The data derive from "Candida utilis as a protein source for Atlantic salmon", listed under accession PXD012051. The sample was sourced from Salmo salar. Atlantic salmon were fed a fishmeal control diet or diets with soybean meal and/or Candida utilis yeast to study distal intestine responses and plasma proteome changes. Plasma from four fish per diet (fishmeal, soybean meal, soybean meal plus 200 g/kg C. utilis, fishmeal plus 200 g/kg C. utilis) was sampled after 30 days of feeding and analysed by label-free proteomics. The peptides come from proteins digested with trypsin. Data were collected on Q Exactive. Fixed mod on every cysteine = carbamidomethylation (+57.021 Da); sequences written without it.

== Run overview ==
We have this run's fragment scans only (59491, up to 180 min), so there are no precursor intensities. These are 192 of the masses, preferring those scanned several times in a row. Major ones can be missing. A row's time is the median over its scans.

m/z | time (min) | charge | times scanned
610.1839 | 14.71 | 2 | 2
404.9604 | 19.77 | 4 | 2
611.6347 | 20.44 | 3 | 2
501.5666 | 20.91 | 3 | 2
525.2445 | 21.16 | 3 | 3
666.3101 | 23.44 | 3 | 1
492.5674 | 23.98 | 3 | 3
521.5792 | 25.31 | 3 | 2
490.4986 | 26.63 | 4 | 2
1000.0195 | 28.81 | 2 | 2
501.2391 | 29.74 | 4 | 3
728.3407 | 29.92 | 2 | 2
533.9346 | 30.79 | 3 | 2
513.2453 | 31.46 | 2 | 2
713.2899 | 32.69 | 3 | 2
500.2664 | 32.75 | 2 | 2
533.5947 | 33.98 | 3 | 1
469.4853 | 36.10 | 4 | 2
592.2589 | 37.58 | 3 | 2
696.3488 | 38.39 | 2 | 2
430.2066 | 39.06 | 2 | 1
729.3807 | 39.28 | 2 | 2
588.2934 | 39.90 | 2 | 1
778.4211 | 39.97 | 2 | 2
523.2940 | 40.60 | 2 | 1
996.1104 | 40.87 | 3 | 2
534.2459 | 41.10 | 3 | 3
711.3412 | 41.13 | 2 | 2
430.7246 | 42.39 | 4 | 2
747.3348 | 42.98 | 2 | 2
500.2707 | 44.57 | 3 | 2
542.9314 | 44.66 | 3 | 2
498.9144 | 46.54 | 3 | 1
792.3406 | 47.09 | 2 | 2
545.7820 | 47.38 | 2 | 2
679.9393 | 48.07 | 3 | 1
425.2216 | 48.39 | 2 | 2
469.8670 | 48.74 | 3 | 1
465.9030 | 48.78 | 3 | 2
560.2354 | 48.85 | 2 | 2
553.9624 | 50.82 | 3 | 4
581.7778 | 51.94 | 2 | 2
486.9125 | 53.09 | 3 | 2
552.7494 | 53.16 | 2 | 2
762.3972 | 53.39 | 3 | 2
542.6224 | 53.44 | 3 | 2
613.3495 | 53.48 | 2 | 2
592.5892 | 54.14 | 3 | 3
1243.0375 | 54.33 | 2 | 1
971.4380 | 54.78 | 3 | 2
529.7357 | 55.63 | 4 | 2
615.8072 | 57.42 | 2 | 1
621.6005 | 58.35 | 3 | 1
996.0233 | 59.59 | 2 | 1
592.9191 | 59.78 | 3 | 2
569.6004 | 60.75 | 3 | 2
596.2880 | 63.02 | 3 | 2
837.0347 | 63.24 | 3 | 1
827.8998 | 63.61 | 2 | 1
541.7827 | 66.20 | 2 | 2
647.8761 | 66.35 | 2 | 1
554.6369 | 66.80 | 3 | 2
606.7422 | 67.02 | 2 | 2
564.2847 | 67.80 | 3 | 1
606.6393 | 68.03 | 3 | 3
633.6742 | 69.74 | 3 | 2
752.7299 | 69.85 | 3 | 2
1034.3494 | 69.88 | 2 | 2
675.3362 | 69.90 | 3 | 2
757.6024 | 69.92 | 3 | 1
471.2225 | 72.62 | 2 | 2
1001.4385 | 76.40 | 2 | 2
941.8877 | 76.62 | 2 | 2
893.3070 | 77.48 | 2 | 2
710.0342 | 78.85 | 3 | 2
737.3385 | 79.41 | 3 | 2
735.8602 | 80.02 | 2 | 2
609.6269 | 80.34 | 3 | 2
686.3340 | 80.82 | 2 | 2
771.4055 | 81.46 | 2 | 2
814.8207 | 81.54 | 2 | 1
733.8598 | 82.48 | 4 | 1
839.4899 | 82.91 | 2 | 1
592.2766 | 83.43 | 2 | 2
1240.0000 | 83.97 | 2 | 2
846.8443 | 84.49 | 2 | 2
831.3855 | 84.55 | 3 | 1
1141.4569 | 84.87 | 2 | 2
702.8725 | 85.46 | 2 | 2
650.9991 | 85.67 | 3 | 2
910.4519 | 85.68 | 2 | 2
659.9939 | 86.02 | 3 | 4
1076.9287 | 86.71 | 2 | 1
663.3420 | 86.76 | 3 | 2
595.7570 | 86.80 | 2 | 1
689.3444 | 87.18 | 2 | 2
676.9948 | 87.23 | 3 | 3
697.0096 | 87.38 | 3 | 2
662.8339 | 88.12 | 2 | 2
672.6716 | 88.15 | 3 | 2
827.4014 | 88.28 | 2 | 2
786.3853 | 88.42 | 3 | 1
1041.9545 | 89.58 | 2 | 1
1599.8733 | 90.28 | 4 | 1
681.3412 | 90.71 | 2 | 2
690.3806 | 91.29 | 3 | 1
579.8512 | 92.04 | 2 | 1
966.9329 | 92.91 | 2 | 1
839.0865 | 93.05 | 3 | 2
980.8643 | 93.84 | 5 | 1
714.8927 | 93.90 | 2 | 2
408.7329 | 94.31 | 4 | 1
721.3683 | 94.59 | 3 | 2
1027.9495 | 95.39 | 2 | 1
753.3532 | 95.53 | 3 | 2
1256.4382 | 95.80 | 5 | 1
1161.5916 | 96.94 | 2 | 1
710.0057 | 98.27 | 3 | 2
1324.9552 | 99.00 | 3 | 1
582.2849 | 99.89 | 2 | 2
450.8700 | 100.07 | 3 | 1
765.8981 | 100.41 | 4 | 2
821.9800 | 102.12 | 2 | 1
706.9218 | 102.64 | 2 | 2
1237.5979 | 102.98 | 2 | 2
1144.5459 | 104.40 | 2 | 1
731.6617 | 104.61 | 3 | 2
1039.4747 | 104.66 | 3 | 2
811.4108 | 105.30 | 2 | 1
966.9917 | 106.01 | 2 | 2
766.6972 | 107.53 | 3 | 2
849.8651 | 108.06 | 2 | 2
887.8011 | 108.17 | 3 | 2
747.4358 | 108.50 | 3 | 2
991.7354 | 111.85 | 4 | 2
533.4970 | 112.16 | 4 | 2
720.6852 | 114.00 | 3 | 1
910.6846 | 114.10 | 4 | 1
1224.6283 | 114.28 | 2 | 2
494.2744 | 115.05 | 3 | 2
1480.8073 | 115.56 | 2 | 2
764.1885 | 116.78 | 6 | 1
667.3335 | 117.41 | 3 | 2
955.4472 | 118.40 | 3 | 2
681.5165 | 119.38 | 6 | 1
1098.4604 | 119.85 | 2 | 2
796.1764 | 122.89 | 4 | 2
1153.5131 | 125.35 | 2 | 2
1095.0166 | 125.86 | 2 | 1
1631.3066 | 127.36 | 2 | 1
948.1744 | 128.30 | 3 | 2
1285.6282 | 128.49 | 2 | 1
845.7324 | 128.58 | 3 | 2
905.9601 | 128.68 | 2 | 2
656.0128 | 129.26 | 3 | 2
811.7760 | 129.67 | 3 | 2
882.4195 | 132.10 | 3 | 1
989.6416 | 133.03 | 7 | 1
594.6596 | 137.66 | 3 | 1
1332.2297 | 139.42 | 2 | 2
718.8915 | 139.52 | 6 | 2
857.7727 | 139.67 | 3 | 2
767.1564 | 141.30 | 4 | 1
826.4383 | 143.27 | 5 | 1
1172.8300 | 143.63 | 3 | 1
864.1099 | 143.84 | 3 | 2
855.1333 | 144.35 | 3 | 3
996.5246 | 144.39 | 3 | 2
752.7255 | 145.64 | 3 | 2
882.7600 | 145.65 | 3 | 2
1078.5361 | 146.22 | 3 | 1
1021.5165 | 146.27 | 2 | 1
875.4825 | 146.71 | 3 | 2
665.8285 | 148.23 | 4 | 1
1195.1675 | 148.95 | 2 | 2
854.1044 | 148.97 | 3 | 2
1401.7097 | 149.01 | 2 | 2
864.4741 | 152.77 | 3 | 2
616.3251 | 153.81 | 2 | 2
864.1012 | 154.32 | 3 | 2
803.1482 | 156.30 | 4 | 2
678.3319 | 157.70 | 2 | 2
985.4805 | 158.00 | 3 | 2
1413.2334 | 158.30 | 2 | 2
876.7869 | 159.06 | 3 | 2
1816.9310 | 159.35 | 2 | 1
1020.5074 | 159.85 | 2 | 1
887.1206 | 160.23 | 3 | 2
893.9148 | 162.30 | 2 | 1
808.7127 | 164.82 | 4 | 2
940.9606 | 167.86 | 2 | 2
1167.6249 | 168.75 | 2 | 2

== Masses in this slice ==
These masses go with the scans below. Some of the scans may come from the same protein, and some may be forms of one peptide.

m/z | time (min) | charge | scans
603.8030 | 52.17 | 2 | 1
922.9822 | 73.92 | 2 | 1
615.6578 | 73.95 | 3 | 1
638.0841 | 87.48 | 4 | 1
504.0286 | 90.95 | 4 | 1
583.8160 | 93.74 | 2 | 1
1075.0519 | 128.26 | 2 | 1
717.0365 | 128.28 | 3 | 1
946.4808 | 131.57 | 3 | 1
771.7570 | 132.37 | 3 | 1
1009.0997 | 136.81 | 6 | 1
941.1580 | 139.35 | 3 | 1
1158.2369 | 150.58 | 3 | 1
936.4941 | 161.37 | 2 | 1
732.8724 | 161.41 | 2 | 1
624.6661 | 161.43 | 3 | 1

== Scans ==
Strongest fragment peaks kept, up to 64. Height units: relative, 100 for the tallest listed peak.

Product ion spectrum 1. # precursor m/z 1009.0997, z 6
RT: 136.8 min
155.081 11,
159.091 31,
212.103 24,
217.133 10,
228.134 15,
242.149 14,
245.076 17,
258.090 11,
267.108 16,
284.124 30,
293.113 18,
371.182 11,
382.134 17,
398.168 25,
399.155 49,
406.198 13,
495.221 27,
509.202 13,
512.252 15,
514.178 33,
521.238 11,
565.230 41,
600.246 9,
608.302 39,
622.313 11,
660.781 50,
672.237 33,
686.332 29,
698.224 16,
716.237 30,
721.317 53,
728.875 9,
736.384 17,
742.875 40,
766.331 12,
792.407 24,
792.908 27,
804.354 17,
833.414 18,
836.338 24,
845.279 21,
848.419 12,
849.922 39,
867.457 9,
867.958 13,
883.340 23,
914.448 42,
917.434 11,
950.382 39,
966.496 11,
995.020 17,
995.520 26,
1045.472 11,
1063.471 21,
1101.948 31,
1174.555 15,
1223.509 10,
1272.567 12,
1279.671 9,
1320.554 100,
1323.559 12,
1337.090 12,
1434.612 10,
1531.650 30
Peptide call: unassigned

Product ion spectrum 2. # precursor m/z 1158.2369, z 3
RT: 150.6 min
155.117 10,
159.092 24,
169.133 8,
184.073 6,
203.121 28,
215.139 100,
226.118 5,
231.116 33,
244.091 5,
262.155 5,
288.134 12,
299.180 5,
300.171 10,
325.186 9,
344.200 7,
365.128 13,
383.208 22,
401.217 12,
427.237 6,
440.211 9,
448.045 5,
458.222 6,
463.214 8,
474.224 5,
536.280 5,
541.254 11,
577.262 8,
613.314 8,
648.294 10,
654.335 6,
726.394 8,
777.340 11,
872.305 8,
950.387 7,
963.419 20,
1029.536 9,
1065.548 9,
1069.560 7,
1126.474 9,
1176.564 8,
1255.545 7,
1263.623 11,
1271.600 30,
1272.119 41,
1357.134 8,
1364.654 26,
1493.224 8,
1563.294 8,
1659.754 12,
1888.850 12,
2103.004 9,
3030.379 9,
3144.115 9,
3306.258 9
Peptide call: VMLTWLWPVQDTITKYELQYWEANSDNK via the M+1 peak, highly likely
Source protein: Receptor-type tyrosine-protein phosphatase F (LOC106569653, A0ABM3CV27)
Annotation: 159.092 Imm-W, 203.121 a2, 231.116 b2, 325.186 int(PVQ), 344.200 b3, 383.208 int(WPV), 401.217 int(LTW), 427.237 b4-H2O, 440.211 int(PVQD), 458.222 int(QDTI), 463.214 y4, 577.262 y5, 613.314 b5-H2O, 648.294 y6, 726.394 b6-H2O, 777.340 y7, 963.419 y8, 1126.474 y9, 1271.600 y21++, 1364.654 y22++, 1659.754 y13, 1888.850 y15, 2103.004 y17

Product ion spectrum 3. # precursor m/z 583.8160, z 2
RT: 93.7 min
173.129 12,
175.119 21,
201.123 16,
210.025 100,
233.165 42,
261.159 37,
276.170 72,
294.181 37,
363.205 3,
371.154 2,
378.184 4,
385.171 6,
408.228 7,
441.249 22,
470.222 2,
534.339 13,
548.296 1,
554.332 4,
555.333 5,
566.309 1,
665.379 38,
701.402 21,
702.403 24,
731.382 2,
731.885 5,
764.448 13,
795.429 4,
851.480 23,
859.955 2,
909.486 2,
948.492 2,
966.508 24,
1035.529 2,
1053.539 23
Peptide call: LSDSVMFVLR, almost certain
Source protein: Apolipoprotein B-100 (LOC106571178, A0A1S3M854)
Annotation: 173.129 a2, 175.119 y1, 201.123 b2, 378.184 int(VMF), 385.171 b4-H2O, 534.339 y4, 665.379 y5, 764.448 y6, 851.480 y7, 948.492 y8-H2O, 966.508 y8, 1035.529 y9-H2O, 1053.539 y9

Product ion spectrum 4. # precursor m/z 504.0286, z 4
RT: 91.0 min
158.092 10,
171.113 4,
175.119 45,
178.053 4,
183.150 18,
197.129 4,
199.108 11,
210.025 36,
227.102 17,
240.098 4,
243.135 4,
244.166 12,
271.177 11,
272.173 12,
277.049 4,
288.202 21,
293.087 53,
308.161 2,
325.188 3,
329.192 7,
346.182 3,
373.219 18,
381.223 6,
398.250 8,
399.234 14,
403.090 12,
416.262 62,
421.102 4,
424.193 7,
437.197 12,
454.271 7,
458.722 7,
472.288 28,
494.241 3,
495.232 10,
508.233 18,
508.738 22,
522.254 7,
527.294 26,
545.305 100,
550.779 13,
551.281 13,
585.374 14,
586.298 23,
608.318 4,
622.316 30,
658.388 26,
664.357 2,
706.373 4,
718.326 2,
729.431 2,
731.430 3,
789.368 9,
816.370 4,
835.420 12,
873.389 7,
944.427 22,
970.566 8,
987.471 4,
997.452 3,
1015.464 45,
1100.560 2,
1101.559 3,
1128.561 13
Peptide call: KVPEFFASHGAALLEQIR, almost certain
Source protein: Apolipoprotein B-100 (LOC106571178, A0A1S3M854)
Annotation: 158.092 y1-NH3, 175.119 y1, 271.177 y2-NH3, 288.202 y2, 398.250 y3-H2O, 399.234 y3-NH3, 416.262 y3, 454.271 b4, 527.294 y4-H2O, 545.305 y4, 550.779 b10++, 551.281 b10++ isotope, 586.298 b11++, 658.388 y5, 970.566 y9, 1100.560 b10, 1101.559 b10 isotope

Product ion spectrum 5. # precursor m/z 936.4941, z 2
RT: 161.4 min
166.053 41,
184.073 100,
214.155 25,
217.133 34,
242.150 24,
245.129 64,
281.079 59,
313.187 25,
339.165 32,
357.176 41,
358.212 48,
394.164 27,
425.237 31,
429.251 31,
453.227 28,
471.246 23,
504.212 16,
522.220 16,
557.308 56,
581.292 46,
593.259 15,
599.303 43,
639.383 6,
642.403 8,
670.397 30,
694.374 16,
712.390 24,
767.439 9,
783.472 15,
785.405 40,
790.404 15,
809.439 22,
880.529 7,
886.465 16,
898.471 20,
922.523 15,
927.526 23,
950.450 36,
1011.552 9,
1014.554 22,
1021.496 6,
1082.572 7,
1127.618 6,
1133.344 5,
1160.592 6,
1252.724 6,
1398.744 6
Peptide call: QIDIEIPIPFIAQLDM[+15.9949], almost certain
Source protein: Apolipoprotein B-100 (LOC106571178, A0A1S3M854)
Annotation: 166.053 y1, 214.155 a2, 217.133 int(PF-CO), 242.150 b2, 245.129 int(PF), 281.079 y2, 313.187 int(IAQ), 339.165 b3-H2O, 357.176 b3, 358.212 int(IPF), 394.164 y3, 429.251 int(PFIA), 471.246 int(IDIE), 504.212 y4-H2O, 522.220 y4, 557.308 int(PFIAQ), 581.292 b5-H2O, 593.259 y5, 599.303 b5, 639.383 int(PIPFIA), 694.374 b6-H2O, 712.390 b6, 809.439 b7, 886.465 y8-CH4SO, 922.523 b8, 1160.592 y10

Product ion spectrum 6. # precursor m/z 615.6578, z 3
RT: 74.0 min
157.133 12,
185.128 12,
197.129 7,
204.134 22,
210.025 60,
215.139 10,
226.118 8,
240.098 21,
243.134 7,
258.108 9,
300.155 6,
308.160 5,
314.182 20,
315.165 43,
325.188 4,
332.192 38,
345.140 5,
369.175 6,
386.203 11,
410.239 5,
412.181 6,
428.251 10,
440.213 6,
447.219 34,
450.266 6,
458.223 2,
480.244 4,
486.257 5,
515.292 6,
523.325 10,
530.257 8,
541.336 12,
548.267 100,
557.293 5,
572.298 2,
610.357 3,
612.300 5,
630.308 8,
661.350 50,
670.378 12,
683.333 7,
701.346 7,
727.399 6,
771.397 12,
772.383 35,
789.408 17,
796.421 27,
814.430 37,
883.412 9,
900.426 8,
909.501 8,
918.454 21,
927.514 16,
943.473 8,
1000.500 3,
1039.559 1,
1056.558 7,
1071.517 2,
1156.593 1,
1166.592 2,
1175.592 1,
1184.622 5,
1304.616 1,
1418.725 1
Peptide call: IADKLEGSIEQITDQGK, almost certain
Source protein: Apolipoprotein B-100 (LOC106571178, A0A1S3M854)
Annotation: 157.133 a2, 185.128 b2, 197.129 int(IT-H2O), 204.134 y2, 215.139 int(IT), 240.098 int(EQ-H2O), 243.134 int(LE), 258.108 int(EQ), 300.155 b3, 314.182 y3-H2O, 315.165 y3-NH3, 332.192 y3, 345.140 int(TDQ), 386.203 y7-H2O++, 410.239 b4-H2O, 428.251 b4, 447.219 y4, 458.223 int(SIEQ), 486.257 int(DKLE), 523.325 b5-H2O, 530.257 y5-H2O, 541.336 b5, 548.267 y5, 661.350 y6, 670.378 b6, 727.399 b7, 771.397 y7-H2O, 772.383 y7-NH3, 789.408 y7, 796.421 b8-H2O, 814.430 b8, 909.501 b9-H2O, 918.454 y8, 927.514 b9, 1056.558 b10, 1175.592 y11, 1184.622 b11

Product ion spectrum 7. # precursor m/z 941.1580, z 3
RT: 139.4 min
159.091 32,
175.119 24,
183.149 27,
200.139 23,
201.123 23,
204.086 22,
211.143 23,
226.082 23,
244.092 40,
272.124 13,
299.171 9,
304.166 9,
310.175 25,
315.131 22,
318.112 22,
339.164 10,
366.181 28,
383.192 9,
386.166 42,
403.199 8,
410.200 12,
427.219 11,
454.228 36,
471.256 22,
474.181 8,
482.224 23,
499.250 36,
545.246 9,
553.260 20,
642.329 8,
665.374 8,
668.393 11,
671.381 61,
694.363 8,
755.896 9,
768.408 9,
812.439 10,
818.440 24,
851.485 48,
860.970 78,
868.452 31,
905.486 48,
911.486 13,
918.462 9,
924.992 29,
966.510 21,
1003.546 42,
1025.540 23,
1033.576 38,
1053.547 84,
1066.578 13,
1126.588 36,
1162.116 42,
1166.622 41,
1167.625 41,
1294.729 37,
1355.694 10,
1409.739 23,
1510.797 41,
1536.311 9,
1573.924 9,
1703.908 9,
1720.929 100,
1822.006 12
Relative to scan 3, this peptide measures about 1654.83 Da heavier. Recurring here: that scan's y1, y5, y7, y8 and y9.
Peptide call: AAENIAAMDLTPITDKLSDSVMFVLR, almost certain
Source protein: Apolipoprotein B-100 (LOC106571178, A0A1S3M854)
Annotation: 175.119 y1, 183.149 int(PI-CO), 201.123 int(LS), 211.143 int(PI), 226.082 int(EN-H2O), 244.092 int(EN), 272.124 b3, 299.171 int(NIA), 315.131 int(AEN), 318.112 int(AMD), 386.166 b4, 427.219 int(DLTP), 471.256 a5, 482.224 b5-NH3, 499.250 b5, 553.260 b6-NH3, 665.374 y5, 668.393 int(PITDKL), 755.896 y13++, 812.439 y14++, 851.485 y7, 860.970 y15++, 911.486 y16++, 966.510 y8, 1025.540 y18++, 1053.547 y9, 1126.588 y20++, 1162.116 y21++, 1166.622 y10, 1167.625 y10 isotope, 1294.729 y11, 1409.739 y12, 1510.797 y13, 1703.908 y15-NH3, 1720.929 y15, 1822.006 y16

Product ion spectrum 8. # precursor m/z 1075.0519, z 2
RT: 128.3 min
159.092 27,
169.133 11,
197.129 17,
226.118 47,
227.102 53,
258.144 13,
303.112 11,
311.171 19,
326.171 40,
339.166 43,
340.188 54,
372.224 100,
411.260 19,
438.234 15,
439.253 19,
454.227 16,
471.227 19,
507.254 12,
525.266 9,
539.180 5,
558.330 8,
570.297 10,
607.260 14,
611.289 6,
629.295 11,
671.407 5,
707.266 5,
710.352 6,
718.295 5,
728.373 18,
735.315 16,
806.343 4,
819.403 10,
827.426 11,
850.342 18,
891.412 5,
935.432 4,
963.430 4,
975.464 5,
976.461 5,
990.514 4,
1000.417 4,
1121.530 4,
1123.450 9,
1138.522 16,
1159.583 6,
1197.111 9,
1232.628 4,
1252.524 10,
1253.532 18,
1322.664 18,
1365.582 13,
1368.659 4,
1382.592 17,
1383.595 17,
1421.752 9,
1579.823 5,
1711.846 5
Peptide call: VPEIMSAVYMEDILSVPQK, almost certain
Source protein: Apolipoprotein B-100 (LOC106571178, A0A1S3M854)
Annotation: 169.133 a2, 197.129 b2, 258.144 y2-NH3, 326.171 b3, 340.188 int(PEI), 372.224 y3, 411.260 a4, 439.253 b4, 471.227 int(PEIM), 539.180 int(YMED), 558.330 y5, 570.297 b5, 629.295 int(PEIMSA), 671.407 y6, 710.352 b7-H2O, 728.373 b7, 827.426 b8, 990.514 b9, 1121.530 b10, 1159.583 y10, 1322.664 y11, 1365.582 b12, 1421.752 y12, 1579.823 y14

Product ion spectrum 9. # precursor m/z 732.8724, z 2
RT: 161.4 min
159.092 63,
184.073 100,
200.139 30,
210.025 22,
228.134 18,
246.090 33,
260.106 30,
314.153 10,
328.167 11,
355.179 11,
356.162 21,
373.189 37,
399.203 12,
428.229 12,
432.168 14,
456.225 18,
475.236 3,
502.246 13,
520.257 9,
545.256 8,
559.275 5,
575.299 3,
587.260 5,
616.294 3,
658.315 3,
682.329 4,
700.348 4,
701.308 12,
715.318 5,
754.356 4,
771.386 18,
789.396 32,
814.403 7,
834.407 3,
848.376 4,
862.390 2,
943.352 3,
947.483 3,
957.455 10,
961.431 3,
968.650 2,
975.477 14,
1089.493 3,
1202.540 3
Peptide call: none found

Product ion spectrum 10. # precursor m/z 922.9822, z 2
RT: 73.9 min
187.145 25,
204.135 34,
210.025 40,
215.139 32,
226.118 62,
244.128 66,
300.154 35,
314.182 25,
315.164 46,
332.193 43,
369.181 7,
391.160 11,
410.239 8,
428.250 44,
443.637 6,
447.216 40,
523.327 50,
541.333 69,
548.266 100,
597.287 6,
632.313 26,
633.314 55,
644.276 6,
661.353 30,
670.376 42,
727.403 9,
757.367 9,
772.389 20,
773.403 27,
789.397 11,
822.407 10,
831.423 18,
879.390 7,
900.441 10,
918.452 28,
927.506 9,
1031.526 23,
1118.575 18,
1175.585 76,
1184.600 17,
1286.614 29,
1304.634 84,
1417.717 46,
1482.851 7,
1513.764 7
The same neutral mass as scan 6, at another charge and at about the same time. The peaks in common include scan 6's y2, y3, y4, y5, y6, y7, y8 and y11.
Peptide call: IADKLEGSIEQITDQGK, almost certain
Source protein: Apolipoprotein B-100 (LOC106571178, A0A1S3M854)
Annotation: 187.145 int(IT-CO), 204.135 y2, 215.139 int(IT), 244.128 int(DK), 300.154 b3, 314.182 y3-H2O, 315.164 y3-NH3, 332.193 y3, 410.239 b4-H2O, 428.250 b4, 447.216 y4, 523.327 b5-H2O, 541.333 b5, 548.266 y5, 661.353 y6, 670.376 b6, 727.403 b7, 772.389 y7-NH3, 773.403 y14++, 789.397 y7, 822.407 y15-NH3++, 900.441 y8-H2O, 918.452 y8, 927.506 b9, 1031.526 y9, 1118.575 y10, 1175.585 y11, 1184.600 b11, 1286.614 y12-H2O, 1304.634 y12, 1417.717 y13, 1513.764 b14

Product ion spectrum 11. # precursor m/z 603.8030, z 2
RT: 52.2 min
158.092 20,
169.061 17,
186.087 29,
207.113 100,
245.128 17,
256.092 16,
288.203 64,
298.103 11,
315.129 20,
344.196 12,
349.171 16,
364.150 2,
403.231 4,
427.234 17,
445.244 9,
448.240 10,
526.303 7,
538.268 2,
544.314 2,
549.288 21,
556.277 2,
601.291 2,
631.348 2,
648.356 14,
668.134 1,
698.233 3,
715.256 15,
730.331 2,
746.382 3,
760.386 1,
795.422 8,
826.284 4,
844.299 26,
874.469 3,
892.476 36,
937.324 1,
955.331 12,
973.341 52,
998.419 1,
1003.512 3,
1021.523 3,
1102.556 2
Peptide call: NAEPFVTVSDK, almost certain
Source protein: Apolipoprotein B-100 (LOC106571178, A0A1S3M854)
Annotation: 158.092 a2, 169.061 b2-NH3, 186.087 b2, 298.103 b3-NH3, 315.129 b3, 344.196 int(PFV), 349.171 y3, 445.244 int(PFVT), 448.240 y4, 538.268 y10-NH3++, 544.314 int(PFVTV), 549.288 y5, 631.348 int(PFVTVS), 648.356 y6, 795.422 y7, 874.469 y8-H2O, 892.476 y8, 1003.512 y9-H2O, 1021.523 y9

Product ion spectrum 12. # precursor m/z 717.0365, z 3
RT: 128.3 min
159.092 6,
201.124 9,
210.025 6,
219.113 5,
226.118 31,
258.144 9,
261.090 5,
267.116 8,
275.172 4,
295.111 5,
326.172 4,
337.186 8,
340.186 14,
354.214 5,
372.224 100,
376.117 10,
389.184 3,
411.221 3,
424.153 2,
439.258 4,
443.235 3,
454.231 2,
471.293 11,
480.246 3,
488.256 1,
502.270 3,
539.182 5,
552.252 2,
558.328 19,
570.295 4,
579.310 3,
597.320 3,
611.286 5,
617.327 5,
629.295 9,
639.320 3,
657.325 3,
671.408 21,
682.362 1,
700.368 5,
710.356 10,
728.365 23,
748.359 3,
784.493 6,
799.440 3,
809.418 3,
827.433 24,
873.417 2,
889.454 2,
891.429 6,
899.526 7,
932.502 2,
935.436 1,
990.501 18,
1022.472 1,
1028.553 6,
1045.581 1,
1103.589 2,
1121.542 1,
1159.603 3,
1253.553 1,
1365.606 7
The same neutral mass as scan 8, at another charge and at about the same time. Shared peaks include scan 8's b8, b9, b10, b12, y3, y5, y6 and y10.
Peptide call: VPEIMSAVYMEDILSVPQK, almost certain
Source protein: Apolipoprotein B-100 (LOC106571178, A0A1S3M854)
Annotation: 201.124 int(LS), 226.118 int(PQ), 258.144 y2-NH3, 261.090 int(ME), 267.116 int(YM-CO), 275.172 y2, 295.111 int(YM), 326.172 b3, 340.186 int(PEI), 354.214 y3-H2O, 372.224 y3, 376.117 int(MED), 389.184 int(MSAV), 424.153 int(YME), 439.258 b4, 471.293 y4, 539.182 int(YMED), 558.328 y5, 570.295 b5, 629.295 int(PEIMSA), 639.320 b6-H2O, 657.325 b6, 671.408 y6, 700.368 a7, 710.356 b7-H2O, 728.365 b7, 784.493 y7, 799.440 a8, 809.418 b8-H2O, 827.433 b8, 899.526 y8, 990.501 b9, 1028.553 y9, 1121.542 b10, 1159.603 y10, 1365.606 b12

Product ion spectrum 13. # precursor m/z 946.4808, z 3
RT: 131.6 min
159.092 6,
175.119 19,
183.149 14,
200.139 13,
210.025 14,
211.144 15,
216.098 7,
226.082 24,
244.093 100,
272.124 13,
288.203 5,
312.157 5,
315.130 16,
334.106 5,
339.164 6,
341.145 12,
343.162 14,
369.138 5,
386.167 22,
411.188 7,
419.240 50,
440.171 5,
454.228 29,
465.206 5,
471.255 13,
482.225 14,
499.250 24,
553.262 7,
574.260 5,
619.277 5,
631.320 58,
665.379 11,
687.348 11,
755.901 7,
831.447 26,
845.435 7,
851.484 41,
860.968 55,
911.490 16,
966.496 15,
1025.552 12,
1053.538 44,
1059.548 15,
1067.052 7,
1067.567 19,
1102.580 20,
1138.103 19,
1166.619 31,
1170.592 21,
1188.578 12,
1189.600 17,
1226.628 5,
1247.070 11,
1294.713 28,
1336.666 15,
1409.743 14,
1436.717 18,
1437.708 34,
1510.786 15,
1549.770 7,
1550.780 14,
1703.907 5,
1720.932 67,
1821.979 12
Against scan 7, the neutral mass is about 15.97 Da heavier. Shared peaks include scan 7's y12, y13, y13++, y15, y15++, y16, y16++ and y18++.
Peptide call: AAENIAAM[+15.9949]DLTPITDKLSDSVMFVLR, highly likely
Source protein: Apolipoprotein B-100 (LOC106571178, A0A1S3M854)
Annotation: 175.119 y1, 183.149 int(PI-CO), 211.144 int(PI), 216.098 int(EN-CO), 226.082 int(EN-H2O), 244.093 int(EN), 272.124 b3, 288.203 y2, 315.130 int(AEN), 334.106 int(AM[+15.9949]D), 369.138 b4-NH3, 386.167 b4, 471.255 a5, 482.225 b5-NH3, 499.250 b5, 553.262 b6-NH3, 665.379 y5, 755.901 y13++, 851.484 y7, 860.968 y15++, 911.490 y16++, 966.496 y8, 1025.552 y18++, 1053.538 y9, 1166.619 y10, 1226.628 y22++, 1294.713 y11, 1409.743 y12, 1510.786 y13, 1703.907 y15-NH3, 1720.932 y15, 1821.979 y16

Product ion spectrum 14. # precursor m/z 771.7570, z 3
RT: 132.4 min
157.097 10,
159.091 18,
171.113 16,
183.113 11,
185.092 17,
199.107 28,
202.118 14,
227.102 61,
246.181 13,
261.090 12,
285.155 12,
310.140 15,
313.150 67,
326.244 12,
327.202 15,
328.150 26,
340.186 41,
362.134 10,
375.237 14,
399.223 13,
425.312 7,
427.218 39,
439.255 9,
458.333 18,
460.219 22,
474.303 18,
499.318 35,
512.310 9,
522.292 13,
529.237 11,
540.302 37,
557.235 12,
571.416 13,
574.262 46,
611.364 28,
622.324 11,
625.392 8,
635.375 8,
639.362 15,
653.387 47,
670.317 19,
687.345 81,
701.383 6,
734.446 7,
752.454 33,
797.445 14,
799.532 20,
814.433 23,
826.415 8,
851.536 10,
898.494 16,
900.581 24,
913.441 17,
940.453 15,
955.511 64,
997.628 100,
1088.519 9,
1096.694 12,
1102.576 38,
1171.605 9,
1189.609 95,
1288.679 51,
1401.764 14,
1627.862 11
Peptide call: LNVQTTWNMEVPTEVLLVVK, highly likely
Source protein: Apolipoprotein B-100 (LOC106571178, A0A1S3M854)
Annotation: 159.091 Imm-W, 246.181 y2, 327.202 b3, 458.333 y4, 499.318 y9++, 571.416 y5, 799.532 y7, 826.415 b7-NH3, 900.581 y8, 940.453 b8-NH3, 997.628 y9, 1088.519 b9, 1096.694 y10

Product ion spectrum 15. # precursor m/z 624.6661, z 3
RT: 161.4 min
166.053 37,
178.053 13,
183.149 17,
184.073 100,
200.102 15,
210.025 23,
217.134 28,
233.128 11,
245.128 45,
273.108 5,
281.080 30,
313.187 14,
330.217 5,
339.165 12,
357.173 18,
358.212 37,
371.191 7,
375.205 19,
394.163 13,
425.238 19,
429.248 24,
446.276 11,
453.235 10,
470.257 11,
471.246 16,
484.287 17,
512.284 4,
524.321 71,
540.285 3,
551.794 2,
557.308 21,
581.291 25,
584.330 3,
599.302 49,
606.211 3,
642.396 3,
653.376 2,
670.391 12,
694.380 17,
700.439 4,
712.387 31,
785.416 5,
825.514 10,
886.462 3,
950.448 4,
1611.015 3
The same neutral mass as scan 5, at another charge and at about the same time. Recurring here: that scan's b3, b5, b6, y1, y2 and y3.
Peptide call: QIDIEIPIPFIAQLDM[+15.9949], almost certain
Source protein: Apolipoprotein B-100 (LOC106571178, A0A1S3M854)
Annotation: 166.053 y1, 281.080 y2, 313.187 int(IAQ), 339.165 b3-H2O, 357.173 b3, 358.212 int(IPF), 394.163 y3, 429.248 int(PFIA), 453.235 b4-NH3, 470.257 b4, 471.246 int(IDIE), 557.308 int(PFIAQ), 581.291 b5-H2O, 599.302 b5, 670.391 int(PFIAQL), 694.380 b6-H2O, 712.387 b6, 886.462 y8-CH4SO

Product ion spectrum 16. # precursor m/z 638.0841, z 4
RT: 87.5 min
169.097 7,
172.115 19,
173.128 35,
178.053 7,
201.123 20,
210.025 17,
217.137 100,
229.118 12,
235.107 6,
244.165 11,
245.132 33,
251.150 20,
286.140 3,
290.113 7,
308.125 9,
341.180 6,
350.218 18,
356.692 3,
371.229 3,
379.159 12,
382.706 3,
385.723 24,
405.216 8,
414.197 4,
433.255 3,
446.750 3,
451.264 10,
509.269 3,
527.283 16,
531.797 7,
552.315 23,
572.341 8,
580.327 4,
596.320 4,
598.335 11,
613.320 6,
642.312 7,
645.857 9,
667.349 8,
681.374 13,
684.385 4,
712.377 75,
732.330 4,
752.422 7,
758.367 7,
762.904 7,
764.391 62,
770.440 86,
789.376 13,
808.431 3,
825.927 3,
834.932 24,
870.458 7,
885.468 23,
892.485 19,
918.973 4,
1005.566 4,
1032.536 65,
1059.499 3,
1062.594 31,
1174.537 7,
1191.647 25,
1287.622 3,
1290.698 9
Peptide call: IHVTFNPAGSYAVEGLKPDTLYR via the M+1 peak, almost certain
Source protein: Receptor-type tyrosine-protein phosphatase F (LOC106569653, A0ABM3CV27)
Annotation: 169.097 int(PA), 173.128 int(VT-CO), 201.123 int(VT), 229.118 int(VE), 235.107 int(YA), 251.150 b2, 286.140 int(VEG), 290.113 int(GSY-H2O), 308.125 int(GSY), 341.180 int(KPD), 350.218 b3, 356.692 b6++, 379.159 int(AGSY), 382.706 y6++, 405.216 b7++, 433.255 b4-H2O, 446.750 y7++, 451.264 b4, 531.797 y9++, 552.315 y4, 580.327 b5-H2O, 596.320 y10++, 598.335 b5, 645.857 y11++, 667.349 y5, 681.374 y12++, 684.385 a6, 712.377 b6, 762.904 y13++, 764.391 y6, 825.927 y15-H2O++, 834.932 y15++, 870.458 y16++, 892.485 y7, 918.973 y17++, 1005.566 y8, 1062.594 y9, 1191.647 y10, 1290.698 y11

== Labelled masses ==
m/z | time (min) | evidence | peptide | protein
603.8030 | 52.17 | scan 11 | NAEPFVTVSDK | Apolipoprotein B-100 (A0A1S3M854)
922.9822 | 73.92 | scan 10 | IADKLEGSIEQITDQGK | Apolipoprotein B-100 (A0A1S3M854)
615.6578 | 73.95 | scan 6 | IADKLEGSIEQITDQGK | Apolipoprotein B-100 (A0A1S3M854)
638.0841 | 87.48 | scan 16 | IHVTFNPAGSYAVEGLKPDTLYR via the M+1 peak | Receptor-type tyrosine-protein phosphatase F (A0ABM3CV27)
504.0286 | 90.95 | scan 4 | KVPEFFASHGAALLEQIR | Apolipoprotein B-100 (A0A1S3M854)
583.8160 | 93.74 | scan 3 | LSDSVMFVLR | Apolipoprotein B-100 (A0A1S3M854)
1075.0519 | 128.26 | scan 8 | VPEIMSAVYMEDILSVPQK | Apolipoprotein B-100 (A0A1S3M854)
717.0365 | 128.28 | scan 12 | VPEIMSAVYMEDILSVPQK | Apolipoprotein B-100 (A0A1S3M854)
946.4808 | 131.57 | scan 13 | AAENIAAM[+15.9949]DLTPITDKLSDSVMFVLR | Apolipoprotein B-100 (A0A1S3M854)
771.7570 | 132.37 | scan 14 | LNVQTTWNMEVPTEVLLVVK | Apolipoprotein B-100 (A0A1S3M854)
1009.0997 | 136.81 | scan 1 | not assigned | -
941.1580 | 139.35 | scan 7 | AAENIAAMDLTPITDKLSDSVMFVLR | Apolipoprotein B-100 (A0A1S3M854)
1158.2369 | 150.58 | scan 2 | VMLTWLWPVQDTITKYELQYWEANSDNK via the M+1 peak | Receptor-type tyrosine-protein phosphatase F (A0ABM3CV27)
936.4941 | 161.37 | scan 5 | QIDIEIPIPFIAQLDM[+15.9949] | Apolipoprotein B-100 (A0A1S3M854)
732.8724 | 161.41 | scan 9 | not assigned | -
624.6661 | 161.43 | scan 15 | QIDIEIPIPFIAQLDM[+15.9949] | Apolipoprotein B-100 (A0A1S3M854)

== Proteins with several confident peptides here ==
- Scans 2 and 16: 2 peptides of Receptor-type tyrosine-protein phosphatase F (LOC106569653, A0ABM3CV27). These scans cover residues 538-588 of its 1920 residues.
- Scans 3, 4, 5, 6, 7, 8, 10, 11, 12, 13, 14 and 15: 8 peptides of Apolipoprotein B-100 (LOC106571178, A0A1S3M854). These scans cover residues 2972-2991, 2994-3029, 3035-3060, 3114-3131 and 3287-3313 of its 3313 residues.